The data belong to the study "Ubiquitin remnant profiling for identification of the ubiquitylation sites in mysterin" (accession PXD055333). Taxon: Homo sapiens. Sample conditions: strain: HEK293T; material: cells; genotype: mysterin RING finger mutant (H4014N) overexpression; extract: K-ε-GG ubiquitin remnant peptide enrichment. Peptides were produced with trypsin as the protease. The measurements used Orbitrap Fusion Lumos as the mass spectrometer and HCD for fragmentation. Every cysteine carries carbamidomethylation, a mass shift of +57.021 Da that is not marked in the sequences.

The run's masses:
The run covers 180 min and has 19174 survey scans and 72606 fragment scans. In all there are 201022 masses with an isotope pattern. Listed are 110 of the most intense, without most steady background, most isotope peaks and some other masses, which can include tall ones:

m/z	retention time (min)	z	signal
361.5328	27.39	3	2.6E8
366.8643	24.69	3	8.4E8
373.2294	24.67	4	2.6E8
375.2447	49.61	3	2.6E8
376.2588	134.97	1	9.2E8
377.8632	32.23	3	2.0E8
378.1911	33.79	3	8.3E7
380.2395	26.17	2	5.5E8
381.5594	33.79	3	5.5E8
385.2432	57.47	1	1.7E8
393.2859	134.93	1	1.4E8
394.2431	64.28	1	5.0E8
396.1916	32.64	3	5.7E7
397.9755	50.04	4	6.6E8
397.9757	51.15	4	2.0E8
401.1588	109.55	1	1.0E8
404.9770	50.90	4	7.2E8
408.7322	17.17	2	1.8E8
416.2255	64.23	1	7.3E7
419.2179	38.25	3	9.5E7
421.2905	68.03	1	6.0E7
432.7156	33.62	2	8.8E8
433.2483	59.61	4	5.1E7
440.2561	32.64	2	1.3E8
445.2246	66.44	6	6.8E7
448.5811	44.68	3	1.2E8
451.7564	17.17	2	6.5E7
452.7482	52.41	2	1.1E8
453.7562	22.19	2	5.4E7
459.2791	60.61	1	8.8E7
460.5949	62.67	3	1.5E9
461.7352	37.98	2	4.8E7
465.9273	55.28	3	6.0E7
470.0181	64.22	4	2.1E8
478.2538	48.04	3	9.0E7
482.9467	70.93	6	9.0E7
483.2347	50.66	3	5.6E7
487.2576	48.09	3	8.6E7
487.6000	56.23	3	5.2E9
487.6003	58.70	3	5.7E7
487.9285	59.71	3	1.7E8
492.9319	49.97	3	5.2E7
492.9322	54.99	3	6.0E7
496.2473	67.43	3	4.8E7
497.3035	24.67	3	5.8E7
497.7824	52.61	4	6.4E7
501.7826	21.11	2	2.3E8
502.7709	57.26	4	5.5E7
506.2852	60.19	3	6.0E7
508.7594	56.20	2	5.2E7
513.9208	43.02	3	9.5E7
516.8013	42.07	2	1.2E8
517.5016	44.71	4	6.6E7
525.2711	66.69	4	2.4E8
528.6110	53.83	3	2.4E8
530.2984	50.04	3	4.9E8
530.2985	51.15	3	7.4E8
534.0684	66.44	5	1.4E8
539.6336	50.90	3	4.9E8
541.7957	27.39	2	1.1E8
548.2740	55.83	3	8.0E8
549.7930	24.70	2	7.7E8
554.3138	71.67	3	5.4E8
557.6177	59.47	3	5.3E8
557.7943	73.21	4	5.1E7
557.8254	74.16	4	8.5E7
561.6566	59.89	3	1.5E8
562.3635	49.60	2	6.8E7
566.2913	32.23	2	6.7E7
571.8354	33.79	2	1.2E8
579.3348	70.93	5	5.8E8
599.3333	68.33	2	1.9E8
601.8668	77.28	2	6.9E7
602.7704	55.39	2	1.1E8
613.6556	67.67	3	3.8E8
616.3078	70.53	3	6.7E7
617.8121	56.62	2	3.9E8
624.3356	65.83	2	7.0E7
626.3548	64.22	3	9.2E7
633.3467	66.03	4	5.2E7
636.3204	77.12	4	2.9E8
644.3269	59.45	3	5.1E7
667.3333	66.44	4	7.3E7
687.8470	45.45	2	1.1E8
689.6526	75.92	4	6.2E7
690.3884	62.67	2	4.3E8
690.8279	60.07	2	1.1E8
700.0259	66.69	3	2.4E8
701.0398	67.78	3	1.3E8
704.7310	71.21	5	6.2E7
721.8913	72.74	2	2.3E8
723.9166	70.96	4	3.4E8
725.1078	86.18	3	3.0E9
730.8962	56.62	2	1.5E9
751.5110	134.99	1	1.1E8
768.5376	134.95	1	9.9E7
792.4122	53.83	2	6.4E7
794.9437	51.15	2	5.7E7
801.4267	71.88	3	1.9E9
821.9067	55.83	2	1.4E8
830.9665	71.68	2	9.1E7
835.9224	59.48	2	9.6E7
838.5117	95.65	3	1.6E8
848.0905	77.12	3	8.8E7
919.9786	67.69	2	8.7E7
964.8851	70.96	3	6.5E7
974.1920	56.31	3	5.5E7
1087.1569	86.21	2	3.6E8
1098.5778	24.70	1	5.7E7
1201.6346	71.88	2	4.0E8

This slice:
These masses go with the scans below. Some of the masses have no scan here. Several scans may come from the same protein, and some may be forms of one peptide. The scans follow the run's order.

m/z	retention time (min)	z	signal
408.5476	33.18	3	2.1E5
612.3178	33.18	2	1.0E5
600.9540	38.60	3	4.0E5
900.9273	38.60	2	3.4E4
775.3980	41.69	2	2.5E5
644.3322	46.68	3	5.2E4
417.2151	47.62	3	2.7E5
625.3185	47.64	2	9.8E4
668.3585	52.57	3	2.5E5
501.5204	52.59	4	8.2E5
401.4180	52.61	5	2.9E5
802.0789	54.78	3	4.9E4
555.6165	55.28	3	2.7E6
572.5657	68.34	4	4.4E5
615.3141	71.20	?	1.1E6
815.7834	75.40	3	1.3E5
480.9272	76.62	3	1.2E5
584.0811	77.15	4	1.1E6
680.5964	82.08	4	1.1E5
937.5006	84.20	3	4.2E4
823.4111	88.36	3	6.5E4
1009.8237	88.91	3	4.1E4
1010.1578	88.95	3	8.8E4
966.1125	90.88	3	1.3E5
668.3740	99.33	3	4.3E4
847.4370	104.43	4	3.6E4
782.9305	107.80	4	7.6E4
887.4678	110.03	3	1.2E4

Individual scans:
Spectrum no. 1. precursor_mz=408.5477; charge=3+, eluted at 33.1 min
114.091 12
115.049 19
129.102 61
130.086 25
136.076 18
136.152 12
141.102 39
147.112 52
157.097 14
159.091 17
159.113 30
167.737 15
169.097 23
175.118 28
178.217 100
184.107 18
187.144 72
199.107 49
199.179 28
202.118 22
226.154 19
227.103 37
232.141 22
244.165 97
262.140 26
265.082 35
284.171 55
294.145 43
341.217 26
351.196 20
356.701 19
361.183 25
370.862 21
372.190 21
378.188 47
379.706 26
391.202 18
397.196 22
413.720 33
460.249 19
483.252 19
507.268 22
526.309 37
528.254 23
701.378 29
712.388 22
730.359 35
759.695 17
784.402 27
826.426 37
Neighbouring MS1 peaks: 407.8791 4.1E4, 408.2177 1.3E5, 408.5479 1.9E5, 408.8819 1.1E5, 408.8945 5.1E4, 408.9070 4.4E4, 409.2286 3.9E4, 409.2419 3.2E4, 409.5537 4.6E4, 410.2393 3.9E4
What each peak is: 147.112 = y(1), 284.171 = y(2), 526.309 = y(3), 712.388 = y(4), 356.701 = y(4)++, 826.426 = y(5), 413.720 = y(5)++, 129.102 = y(1)-H2O, 130.086 = y(1)-NH3, 184.107 = a(2), 159.091 = W immonium
Ranked matches:
- NPSVNWK[GG]HK, probability 0.99
From: Exportin-2 (CSE1L, P55060)

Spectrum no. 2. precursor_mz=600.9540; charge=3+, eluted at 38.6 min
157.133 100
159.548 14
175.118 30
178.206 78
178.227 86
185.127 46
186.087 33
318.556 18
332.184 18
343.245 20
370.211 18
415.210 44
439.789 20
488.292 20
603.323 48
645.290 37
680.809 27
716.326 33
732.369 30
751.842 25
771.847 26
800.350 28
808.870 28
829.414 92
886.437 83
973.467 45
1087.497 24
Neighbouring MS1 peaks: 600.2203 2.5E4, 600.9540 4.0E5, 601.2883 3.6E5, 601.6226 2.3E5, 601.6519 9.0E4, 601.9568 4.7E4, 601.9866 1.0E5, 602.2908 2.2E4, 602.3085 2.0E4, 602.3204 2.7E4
What each peak is: 175.118 = y(1), 488.292 = y(3), 603.323 = y(4), 732.369 = y(5), 829.414 = y(6), 415.210 = y(6)++, 886.437 = y(7), 973.467 = y(8), 1087.497 = y(9), 645.290 = y(11)++, 680.809 = y(12)++, 716.326 = y(13)++, 808.870 = y(15)++, 185.127 = b(2), 370.211 = b(4), 771.847 = y(14)-NH3++, 800.350 = y(15)-NH3++, 157.133 = a(2), 186.087 = internal-GQ
Ranked matches:
- ALGQAASDNSGPEDAK[GG]R, probability 0.99
From: BOS complex subunit NOMO2 (NOMO2, Q5JPE7) (or a close relative)

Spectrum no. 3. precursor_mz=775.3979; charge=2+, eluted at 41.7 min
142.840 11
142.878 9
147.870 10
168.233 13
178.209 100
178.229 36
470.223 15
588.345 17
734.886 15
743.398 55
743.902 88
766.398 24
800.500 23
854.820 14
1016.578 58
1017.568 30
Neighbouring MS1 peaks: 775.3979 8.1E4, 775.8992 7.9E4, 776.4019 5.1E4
What each peak is: 588.345 = y(4), 800.500 = y(6), 1016.578 = y(8), 470.223 = b(4)-CH4SO, 743.398 = p-CH4SO++, 766.398 = p-H2O++, 743.902 = p-CH4SO++ iso1
Ranked matches:
- [Acetyl]-TM[Oxidation]DKSELVQK[GG]AK, probability 0.70
- [Acetyl]-TM[Oxidation]DKSELVQKAK[GG], probability 0.15
Too few site-determining ions to place the modification firmly.
From: 14-3-3 protein beta/alpha (YWHAB, P31946)

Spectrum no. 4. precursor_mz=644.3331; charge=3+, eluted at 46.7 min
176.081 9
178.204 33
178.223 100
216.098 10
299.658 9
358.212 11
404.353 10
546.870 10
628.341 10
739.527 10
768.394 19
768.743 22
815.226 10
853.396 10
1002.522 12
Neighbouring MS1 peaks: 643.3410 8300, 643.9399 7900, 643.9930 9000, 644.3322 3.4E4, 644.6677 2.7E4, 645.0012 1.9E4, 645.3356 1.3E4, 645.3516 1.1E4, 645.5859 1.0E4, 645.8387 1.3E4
What each peak is: 358.212 = y(4), 1002.522 = y(10), 216.098 = b(2)
Ranked matches:
- NTGTEAK[GG]IQSTVTQPGGK, probability 0.60
- anything else, probability 0.40
From: BOS complex subunit NOMO2 (NOMO2, Q5JPE7) (or a close relative), if the peptide is right

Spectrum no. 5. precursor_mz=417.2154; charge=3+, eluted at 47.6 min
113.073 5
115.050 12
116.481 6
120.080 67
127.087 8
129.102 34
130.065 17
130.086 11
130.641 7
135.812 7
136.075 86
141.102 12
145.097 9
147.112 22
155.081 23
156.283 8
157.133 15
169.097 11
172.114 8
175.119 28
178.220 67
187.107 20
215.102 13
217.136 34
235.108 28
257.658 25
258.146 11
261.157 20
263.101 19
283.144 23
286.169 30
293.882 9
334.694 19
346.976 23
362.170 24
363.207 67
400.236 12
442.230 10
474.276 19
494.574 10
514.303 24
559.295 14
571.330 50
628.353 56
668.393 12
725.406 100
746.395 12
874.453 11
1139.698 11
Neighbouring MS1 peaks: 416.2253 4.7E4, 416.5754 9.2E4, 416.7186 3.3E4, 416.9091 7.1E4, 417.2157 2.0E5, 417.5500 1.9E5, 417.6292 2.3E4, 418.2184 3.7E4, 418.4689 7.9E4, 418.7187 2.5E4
What each peak is: 175.119 = y(1), 474.276 = y(3), 571.330 = y(4), 286.169 = y(4)++, 628.353 = y(5), 725.406 = y(6), 363.207 = y(6)++, 215.102 = b(2), 362.170 = b(3), 400.236 = y(2)-NH3, 187.107 = a(2), 127.087 = internal-PG-CO, 155.081 = internal-PG, 235.108 = internal-DF-CO, 263.101 = internal-DF, 120.080 = F immonium, 136.075 = Y immonium
Ranked matches:
- VDFYPGPGK[GG]R, probability 0.99
From: UDP-N-acetylglucosamine transferase subunit ALG13 (ALG13, Q9NP73)

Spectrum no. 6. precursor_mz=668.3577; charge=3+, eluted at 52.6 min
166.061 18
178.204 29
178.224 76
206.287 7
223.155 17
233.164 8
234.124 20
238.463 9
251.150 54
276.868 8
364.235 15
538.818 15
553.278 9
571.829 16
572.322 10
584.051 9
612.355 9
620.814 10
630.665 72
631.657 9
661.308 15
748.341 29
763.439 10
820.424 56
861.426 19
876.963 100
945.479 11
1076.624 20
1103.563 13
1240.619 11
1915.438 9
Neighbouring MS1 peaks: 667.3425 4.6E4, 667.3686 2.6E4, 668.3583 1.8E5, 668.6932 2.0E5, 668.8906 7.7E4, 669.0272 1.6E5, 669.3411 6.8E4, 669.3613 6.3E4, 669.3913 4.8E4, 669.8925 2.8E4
What each peak is: 661.308 = y(6), 748.341 = y(7), 861.426 = y(8), 1103.563 = y(9), 1240.619 = y(10), 620.814 = y(10)++, 820.424 = y(14)++, 876.963 = y(15)++, 630.665 = y(16)+++, 251.150 = b(2), 364.235 = b(3), 763.439 = b(7), 571.829 = b(9)++, 223.155 = a(2)
Ranked matches:
- IHLAQSLHK[GG]LSTACPGR, probability 0.99
From: Exportin-2 (CSE1L, P55060)

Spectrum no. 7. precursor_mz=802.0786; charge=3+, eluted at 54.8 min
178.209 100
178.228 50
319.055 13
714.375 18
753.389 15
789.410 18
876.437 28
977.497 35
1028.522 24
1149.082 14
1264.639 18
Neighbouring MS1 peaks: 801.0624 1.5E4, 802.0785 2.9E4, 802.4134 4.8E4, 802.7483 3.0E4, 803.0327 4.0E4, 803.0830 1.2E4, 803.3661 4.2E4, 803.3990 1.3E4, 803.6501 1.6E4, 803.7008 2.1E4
What each peak is: 789.410 = y(8), 876.437 = y(9), 977.497 = y(10), 1028.522 = b(8), 714.375 = b(12)++, 753.389 = b(6)-H2O
Ranked matches:
- TRK[GG]EAAWAITNATSGGSAEQIK, probability 0.60
- anything else, probability 0.40
From: Importin subunit alpha-5 (KPNA1, P52294), if the peptide is right

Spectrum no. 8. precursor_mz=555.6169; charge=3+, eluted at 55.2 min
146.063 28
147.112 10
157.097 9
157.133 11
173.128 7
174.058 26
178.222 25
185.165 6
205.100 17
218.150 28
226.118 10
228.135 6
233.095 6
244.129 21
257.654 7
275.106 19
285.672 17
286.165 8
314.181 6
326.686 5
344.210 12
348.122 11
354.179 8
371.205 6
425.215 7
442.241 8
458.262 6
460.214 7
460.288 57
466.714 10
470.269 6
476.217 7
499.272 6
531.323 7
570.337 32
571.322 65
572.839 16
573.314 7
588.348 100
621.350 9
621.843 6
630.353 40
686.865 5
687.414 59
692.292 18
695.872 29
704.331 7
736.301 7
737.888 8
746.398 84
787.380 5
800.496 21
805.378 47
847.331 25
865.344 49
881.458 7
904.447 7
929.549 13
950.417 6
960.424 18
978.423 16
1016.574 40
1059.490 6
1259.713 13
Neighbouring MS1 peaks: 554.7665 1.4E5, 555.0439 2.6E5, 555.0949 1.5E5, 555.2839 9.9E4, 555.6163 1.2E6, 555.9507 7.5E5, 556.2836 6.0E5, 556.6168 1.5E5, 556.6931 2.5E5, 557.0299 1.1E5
What each peak is: 147.112 = y(1), 218.150 = y(2), 460.288 = y(3), 588.348 = y(4), 687.414 = y(5), 344.210 = y(5)++, 800.496 = y(6), 929.549 = y(7), 1016.574 = y(8), 572.839 = y(9)++, 630.353 = y(10)++, 695.872 = y(11)++, 746.398 = y(12)++, 174.058 = b(1), 275.106 = b(2), 736.301 = b(6), 865.344 = b(7), 978.423 = b(8), 570.337 = y(4)-H2O, 571.322 = y(4)-NH3, 286.165 = y(4)-NH3++, 621.350 = y(10)-H2O++, 621.843 = y(10)-NH3++, 686.865 = y(11)-H2O++, 737.888 = y(12)-NH3++, 847.331 = b(7)-H2O, 960.424 = b(8)-H2O, 1059.490 = b(9)-H2O, 146.063 = a(1), 205.100 = internal-TM-CO, 228.135 = internal-VQ, 233.095 = internal-TM, 244.129 = internal-DK, 314.181 = internal-K[GG]A, 348.122 = internal-TMD, 371.205 = internal-QK[GG], 442.241 = internal-QK[GG]A, 458.262 = internal-KSEL, 470.269 = internal-VQK[GG], 476.217 = internal-TMDK
Ranked matches:
- [Acetyl]-MTMDKSELVQK[GG]AK, probability 0.70
- [Acetyl]-MTMDKSELVQKAK[GG], probability 0.25
Too few site-determining ions to place the modification firmly.
From: 14-3-3 protein beta/alpha (YWHAB, P31946)

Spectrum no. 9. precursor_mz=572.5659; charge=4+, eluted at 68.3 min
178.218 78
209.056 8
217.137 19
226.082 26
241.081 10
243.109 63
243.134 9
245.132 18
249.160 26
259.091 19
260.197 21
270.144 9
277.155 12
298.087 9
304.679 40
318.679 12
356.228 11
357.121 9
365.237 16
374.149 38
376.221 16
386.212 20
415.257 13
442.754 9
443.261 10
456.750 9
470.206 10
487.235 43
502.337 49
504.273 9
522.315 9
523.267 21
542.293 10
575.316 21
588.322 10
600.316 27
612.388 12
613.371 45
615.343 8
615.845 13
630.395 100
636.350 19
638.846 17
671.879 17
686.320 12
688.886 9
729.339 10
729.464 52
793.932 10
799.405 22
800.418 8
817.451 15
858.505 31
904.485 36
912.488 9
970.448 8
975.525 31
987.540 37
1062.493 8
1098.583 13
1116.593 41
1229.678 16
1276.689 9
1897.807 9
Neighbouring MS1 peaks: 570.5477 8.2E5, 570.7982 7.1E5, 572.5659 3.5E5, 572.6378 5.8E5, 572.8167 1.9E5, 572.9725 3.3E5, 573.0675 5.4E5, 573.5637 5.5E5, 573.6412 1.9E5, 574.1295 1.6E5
What each peak is: 376.221 = y(3), 504.273 = y(4), 575.316 = y(5), 817.451 = y(6), 904.485 = y(7), 975.525 = y(8), 588.322 = y(10)++, 1276.689 = y(11), 638.846 = y(11)++, 523.267 = b(5), 636.350 = b(6), 318.679 = b(6)++, 799.405 = b(7), 912.488 = b(8), 456.750 = b(8)++, 600.316 = b(11)++, 800.418 = y(6)-NH3
Ranked matches:
- HKDAAIYLVTSLASK[GG]AQTQK, probability 0.99
From: Exportin-2 (CSE1L, P55060)

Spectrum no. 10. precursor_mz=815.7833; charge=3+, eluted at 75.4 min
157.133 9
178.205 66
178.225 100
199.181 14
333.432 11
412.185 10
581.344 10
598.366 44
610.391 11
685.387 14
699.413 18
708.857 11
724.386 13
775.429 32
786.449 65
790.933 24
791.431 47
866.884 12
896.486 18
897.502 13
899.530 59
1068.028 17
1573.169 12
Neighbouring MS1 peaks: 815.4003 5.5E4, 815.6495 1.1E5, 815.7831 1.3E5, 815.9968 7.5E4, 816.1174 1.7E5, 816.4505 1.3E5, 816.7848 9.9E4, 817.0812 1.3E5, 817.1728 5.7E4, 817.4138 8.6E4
What each peak is: 598.366 = y(6), 699.413 = y(7), 786.449 = y(8), 899.530 = y(9), 775.429 = y(15)++, 685.387 = b(5), 896.486 = b(7), 581.344 = y(6)-NH3, 199.181 = a(2)
Ranked matches:
- LLSK[GG]EPNPPIDEVISTPGVVAR, probability 0.90
From: Importin subunit alpha-5 (KPNA1, P52294)

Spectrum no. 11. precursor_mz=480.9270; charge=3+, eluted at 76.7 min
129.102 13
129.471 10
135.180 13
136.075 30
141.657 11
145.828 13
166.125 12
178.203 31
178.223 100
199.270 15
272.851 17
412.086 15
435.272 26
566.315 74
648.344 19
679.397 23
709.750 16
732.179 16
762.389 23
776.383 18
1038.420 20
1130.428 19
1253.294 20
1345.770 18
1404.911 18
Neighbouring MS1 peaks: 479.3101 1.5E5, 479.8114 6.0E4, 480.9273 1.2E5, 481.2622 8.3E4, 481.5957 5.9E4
What each peak is: 435.272 = y(3), 566.315 = y(4), 679.397 = y(5), 762.389 = b(6), 136.075 = Y immonium
Ranked matches:
- ADGIK[GG]YIMIFR, probability 0.90
From: Exportin-2 (CSE1L, P55060)

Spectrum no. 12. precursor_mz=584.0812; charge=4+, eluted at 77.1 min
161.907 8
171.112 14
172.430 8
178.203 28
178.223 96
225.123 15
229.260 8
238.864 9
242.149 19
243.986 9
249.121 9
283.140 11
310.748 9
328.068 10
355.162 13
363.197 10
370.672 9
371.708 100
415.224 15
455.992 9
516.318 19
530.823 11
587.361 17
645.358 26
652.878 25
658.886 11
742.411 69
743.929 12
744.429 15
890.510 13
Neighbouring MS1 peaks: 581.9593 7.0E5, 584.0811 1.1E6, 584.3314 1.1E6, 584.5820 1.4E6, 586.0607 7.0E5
What each peak is: 516.318 = y(4), 645.358 = y(5), 742.411 = y(6), 371.708 = y(6)++, 415.224 = y(7)++, 171.112 = b(2), 530.823 = b(9)++, 587.361 = b(10)++, 652.878 = b(11)++, 363.197 = y(6)-NH3++, 743.929 = b(13)-H2O++, 744.429 = b(13)-NH3++, 242.149 = internal-QI, 355.162 = internal-PEQ
Ranked matches:
- VAIK[GG]ANIVHLMLSSPEQIQK, probability 0.90
From: Exportin-2 (CSE1L, P55060)

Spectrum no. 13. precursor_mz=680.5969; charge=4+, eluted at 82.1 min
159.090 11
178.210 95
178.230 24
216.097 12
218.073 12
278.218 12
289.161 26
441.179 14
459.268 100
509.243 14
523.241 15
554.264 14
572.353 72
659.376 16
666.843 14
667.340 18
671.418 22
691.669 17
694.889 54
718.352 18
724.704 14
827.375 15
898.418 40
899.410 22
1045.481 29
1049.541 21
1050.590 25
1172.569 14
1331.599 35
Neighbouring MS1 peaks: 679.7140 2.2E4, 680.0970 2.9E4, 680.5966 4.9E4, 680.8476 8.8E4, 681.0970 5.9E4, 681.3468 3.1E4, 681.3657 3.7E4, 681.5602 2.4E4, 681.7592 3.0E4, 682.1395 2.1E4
What each peak is: 289.161 = y(3), 459.268 = y(5), 572.353 = y(6), 671.418 = y(7), 694.889 = y(12)++, 441.179 = b(4), 554.264 = b(5), 667.340 = b(6), 827.375 = b(7), 898.418 = b(8), 1045.481 = b(9), 523.241 = b(9)++, 1331.599 = b(12), 216.097 = internal-NT, 718.352 = internal-PK[GG]YSQ
Ranked matches:
- DSTHLICAFANTPK[GG]YSQVLGLGGR, probability 0.90
From: DNA repair protein XRCC1 (XRCC1, P18887)

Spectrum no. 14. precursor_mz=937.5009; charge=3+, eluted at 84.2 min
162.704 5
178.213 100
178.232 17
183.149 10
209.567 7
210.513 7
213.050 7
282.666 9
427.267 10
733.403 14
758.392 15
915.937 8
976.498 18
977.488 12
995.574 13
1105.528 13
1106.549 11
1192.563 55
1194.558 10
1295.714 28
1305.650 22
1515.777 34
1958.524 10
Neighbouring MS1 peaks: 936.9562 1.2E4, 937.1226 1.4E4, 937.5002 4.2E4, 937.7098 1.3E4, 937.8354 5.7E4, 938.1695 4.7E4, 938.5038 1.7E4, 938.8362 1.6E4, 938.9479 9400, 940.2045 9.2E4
What each peak is: no ion series assigned
Ranked matches: unassigned

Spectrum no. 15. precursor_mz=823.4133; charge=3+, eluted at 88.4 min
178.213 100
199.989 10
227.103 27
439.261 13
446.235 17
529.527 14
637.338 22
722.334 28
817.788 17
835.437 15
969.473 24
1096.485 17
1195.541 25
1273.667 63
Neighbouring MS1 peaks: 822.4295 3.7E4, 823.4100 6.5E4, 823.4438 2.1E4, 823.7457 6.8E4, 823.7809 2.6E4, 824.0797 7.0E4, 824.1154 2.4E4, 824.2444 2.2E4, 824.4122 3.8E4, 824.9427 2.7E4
What each peak is: 835.437 = y(7), 1273.667 = y(11), 637.338 = y(11)++, 722.334 = b(5), 1096.485 = b(9), 1195.541 = b(10), 227.103 = internal-PE
Ranked matches:
- GYQK[GG]MPGGYVPEIVISEMDIK, probability 0.60
- anything else, probability 0.40
From: UDP-N-acetylglucosamine transferase subunit ALG13 (ALG13, Q9NP73), if the peptide is right

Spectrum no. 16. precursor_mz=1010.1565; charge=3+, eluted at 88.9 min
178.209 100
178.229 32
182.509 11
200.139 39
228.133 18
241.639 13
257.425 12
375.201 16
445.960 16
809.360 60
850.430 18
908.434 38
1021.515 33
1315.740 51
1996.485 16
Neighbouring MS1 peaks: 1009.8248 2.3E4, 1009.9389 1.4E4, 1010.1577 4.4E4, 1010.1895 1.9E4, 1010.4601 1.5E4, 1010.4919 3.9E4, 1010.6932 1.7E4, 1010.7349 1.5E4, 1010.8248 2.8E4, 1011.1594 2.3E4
What each peak is: 809.360 = y(6), 908.434 = y(7), 1021.515 = y(8), 228.133 = b(2), 375.201 = b(3), 200.139 = a(2)
Ranked matches:
- NLFEDQNTLTSICEK[GG]VIVPNM[Oxidation]EFR isolated at M+1, probability 0.60
- anything else, probability 0.40
From: Exportin-2 (CSE1L, P55060), if the peptide is right

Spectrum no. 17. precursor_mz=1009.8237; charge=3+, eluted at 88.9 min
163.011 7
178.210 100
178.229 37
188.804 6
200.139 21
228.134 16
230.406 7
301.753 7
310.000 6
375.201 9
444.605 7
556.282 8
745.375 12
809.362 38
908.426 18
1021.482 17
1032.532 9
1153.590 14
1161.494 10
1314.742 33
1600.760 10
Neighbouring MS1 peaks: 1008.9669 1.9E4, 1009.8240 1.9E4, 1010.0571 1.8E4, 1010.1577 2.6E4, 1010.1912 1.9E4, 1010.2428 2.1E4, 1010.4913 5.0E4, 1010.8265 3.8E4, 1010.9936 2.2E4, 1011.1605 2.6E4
What each peak is: 809.362 = y(6), 908.426 = y(7), 228.134 = b(2), 375.201 = b(3), 200.139 = a(2)
Ranked matches:
- NLFEDQNTLTSICEK[GG]VIVPNM[Oxidation]EFR, probability 0.60
- anything else, probability 0.40
From: Exportin-2 (CSE1L, P55060), if the peptide is right

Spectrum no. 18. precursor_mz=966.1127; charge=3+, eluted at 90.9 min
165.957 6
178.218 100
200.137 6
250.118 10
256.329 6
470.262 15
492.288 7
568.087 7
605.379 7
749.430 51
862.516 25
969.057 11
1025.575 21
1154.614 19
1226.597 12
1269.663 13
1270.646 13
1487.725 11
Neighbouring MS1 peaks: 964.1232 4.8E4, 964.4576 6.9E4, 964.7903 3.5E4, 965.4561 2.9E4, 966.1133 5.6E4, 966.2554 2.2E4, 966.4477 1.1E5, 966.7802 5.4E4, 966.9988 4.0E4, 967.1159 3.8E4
What each peak is: 492.288 = y(4), 605.379 = y(5), 749.430 = y(7), 862.516 = y(8), 1025.575 = y(9), 1154.614 = y(10), 1269.663 = y(11), 1487.725 = y(13), 250.118 = a(2)
Ranked matches:
- NYCSQK[GG]SLNEASMDEYLGSLGLFR, probability 0.90
From: UDP-N-acetylglucosamine transferase subunit ALG13 (ALG13, Q9NP73)

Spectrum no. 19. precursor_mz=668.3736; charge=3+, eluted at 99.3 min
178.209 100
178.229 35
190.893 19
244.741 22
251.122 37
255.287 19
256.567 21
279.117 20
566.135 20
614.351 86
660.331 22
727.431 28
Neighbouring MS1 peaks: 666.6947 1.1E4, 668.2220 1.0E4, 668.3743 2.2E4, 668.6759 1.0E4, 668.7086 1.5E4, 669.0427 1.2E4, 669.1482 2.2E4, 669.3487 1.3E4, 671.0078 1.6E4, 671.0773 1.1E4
What each peak is: 614.351 = y(5), 727.431 = y(6), 279.117 = b(2), 251.122 = a(2)
Ranked matches:
- MFGMVLEK[GG]IIIPEIQK, probability 0.60
- anything else, probability 0.40
From: Exportin-2 (CSE1L, P55060), if the peptide is right

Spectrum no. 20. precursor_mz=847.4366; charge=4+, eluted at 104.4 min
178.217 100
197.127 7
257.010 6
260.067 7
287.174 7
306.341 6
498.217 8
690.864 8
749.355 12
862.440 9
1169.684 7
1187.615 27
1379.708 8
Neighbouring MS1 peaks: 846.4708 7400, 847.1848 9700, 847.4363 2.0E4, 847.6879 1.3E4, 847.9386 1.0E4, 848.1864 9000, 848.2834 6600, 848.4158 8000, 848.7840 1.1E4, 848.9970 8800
What each peak is: 749.355 = y(6), 862.440 = y(7), 1187.615 = y(10), 1379.708 = y(22)++, 498.217 = b(5)-NH3, 690.864 = b(13)-H2O++
Ranked matches:
- QLSDAISIIGREDFPQK[GG]WPDLLTEMVNR isolated at M+1, probability 0.60
- anything else, probability 0.40
From: Exportin-2 (CSE1L, P55060), if the peptide is right

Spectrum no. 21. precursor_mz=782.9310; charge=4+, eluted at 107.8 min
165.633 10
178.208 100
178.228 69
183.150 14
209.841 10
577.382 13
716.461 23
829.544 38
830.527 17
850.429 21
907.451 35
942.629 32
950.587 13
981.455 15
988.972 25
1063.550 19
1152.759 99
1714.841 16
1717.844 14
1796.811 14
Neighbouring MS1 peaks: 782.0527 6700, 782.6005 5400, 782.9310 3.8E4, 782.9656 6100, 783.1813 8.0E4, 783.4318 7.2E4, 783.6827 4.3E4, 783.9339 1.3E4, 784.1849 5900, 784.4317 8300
What each peak is: 716.461 = y(6), 829.544 = y(7), 942.629 = y(8), 1152.759 = y(10), 850.429 = b(14)++, 907.451 = b(15)++
Ranked matches:
- RPAEK[GG]FLESVEGNQNYPLLLLTLLEK, probability 0.60
- anything else, probability 0.40
From: Exportin-2 (CSE1L, P55060), if the peptide is right

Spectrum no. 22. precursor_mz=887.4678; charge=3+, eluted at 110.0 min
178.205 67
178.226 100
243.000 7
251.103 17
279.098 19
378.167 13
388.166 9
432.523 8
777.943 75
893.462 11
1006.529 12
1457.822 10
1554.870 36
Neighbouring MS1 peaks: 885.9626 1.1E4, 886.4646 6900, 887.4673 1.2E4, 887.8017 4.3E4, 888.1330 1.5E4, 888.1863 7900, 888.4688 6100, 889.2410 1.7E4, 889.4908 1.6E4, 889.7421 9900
What each peak is: 893.462 = y(6), 1457.822 = y(11), 1554.870 = y(12), 777.943 = y(12)++, 279.098 = b(2), 378.167 = b(3), 251.103 = a(2), 388.166 = internal-CNI
Ranked matches:
- DYVLDCNILPPLLQLFSK[GG]QNR, probability 0.90
From: Importin subunit alpha-5 (KPNA1, P52294)

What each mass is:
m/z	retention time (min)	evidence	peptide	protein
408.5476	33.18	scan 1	NPSVNWK[GG]HK	CSE1L
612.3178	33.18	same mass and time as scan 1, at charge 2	NPSVNWK[GG]HK	CSE1L
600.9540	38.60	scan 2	ALGQAASDNSGPEDAK[GG]R	NOMO2 (or a close relative)
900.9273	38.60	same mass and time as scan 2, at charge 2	ALGQAASDNSGPEDAK[GG]R	NOMO2 (or a close relative)
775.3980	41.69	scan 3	[Acetyl]-TM[Oxidation]DKSELVQK[GG]AK (site uncertain)	YWHAB
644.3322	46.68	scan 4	NTGTEAK[GG]IQSTVTQPGGK (uncertain)	NOMO2 (or a close relative), if the peptide is right
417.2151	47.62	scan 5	VDFYPGPGK[GG]R	ALG13
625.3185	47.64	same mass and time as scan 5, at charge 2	VDFYPGPGK[GG]R	ALG13
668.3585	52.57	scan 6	IHLAQSLHK[GG]LSTACPGR	CSE1L
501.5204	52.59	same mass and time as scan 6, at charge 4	IHLAQSLHK[GG]LSTACPGR	CSE1L
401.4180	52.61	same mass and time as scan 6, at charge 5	IHLAQSLHK[GG]LSTACPGR	CSE1L
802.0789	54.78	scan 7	TRK[GG]EAAWAITNATSGGSAEQIK (uncertain)	KPNA1, if the peptide is right
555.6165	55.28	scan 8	[Acetyl]-MTMDKSELVQK[GG]AK (site uncertain)	YWHAB
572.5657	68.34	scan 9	HKDAAIYLVTSLASK[GG]AQTQK	CSE1L
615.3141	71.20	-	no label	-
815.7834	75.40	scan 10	LLSK[GG]EPNPPIDEVISTPGVVAR	KPNA1
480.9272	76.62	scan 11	ADGIK[GG]YIMIFR	CSE1L
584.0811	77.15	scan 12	VAIK[GG]ANIVHLMLSSPEQIQK	CSE1L
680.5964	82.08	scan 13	DSTHLICAFANTPK[GG]YSQVLGLGGR	XRCC1
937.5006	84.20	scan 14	no label	-
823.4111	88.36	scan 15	GYQK[GG]MPGGYVPEIVISEMDIK (uncertain)	ALG13, if the peptide is right
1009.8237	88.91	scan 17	NLFEDQNTLTSICEK[GG]VIVPNM[Oxidation]EFR (uncertain)	CSE1L, if the peptide is right
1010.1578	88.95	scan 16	NLFEDQNTLTSICEK[GG]VIVPNM[Oxidation]EFR isolated at M+1 (uncertain)	CSE1L, if the peptide is right
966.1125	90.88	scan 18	NYCSQK[GG]SLNEASMDEYLGSLGLFR	ALG13
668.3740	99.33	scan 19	MFGMVLEK[GG]IIIPEIQK (uncertain)	CSE1L, if the peptide is right
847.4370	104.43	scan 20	QLSDAISIIGREDFPQK[GG]WPDLLTEMVNR isolated at M+1 (uncertain)	CSE1L, if the peptide is right
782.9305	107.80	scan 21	RPAEK[GG]FLESVEGNQNYPLLLLTLLEK (uncertain)	CSE1L, if the peptide is right
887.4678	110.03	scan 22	DYVLDCNILPPLLQLFSK[GG]QNR	KPNA1

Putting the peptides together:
- Scans 1, 6, 9, 11 and 12: 5 peptides of Exportin-2 (CSE1L, P55060). These scans cover residues 90-109, 419-445, 482-492 and 926-942 of its 971 residues. Scans 16, 17, 19, 20 and 21 may belong here too.
- Scans 3 and 8: 2 peptides of 14-3-3 protein beta/alpha (YWHAB, P31946). These scans cover residues 1-13 of its 246 residues.
- Scans 5 and 18: 2 peptides of UDP-N-acetylglucosamine transferase subunit ALG13 (ALG13, Q9NP73). These scans cover residues 210-233 and 675-684 of its 1137 residues. Scan 15 may belong here too.
- Scans 10 and 22: 2 peptides of Importin subunit alpha-5 (KPNA1, P52294). These scans cover residues 109-130 and 205-225 of its 538 residues. Scan 7 may belong here too.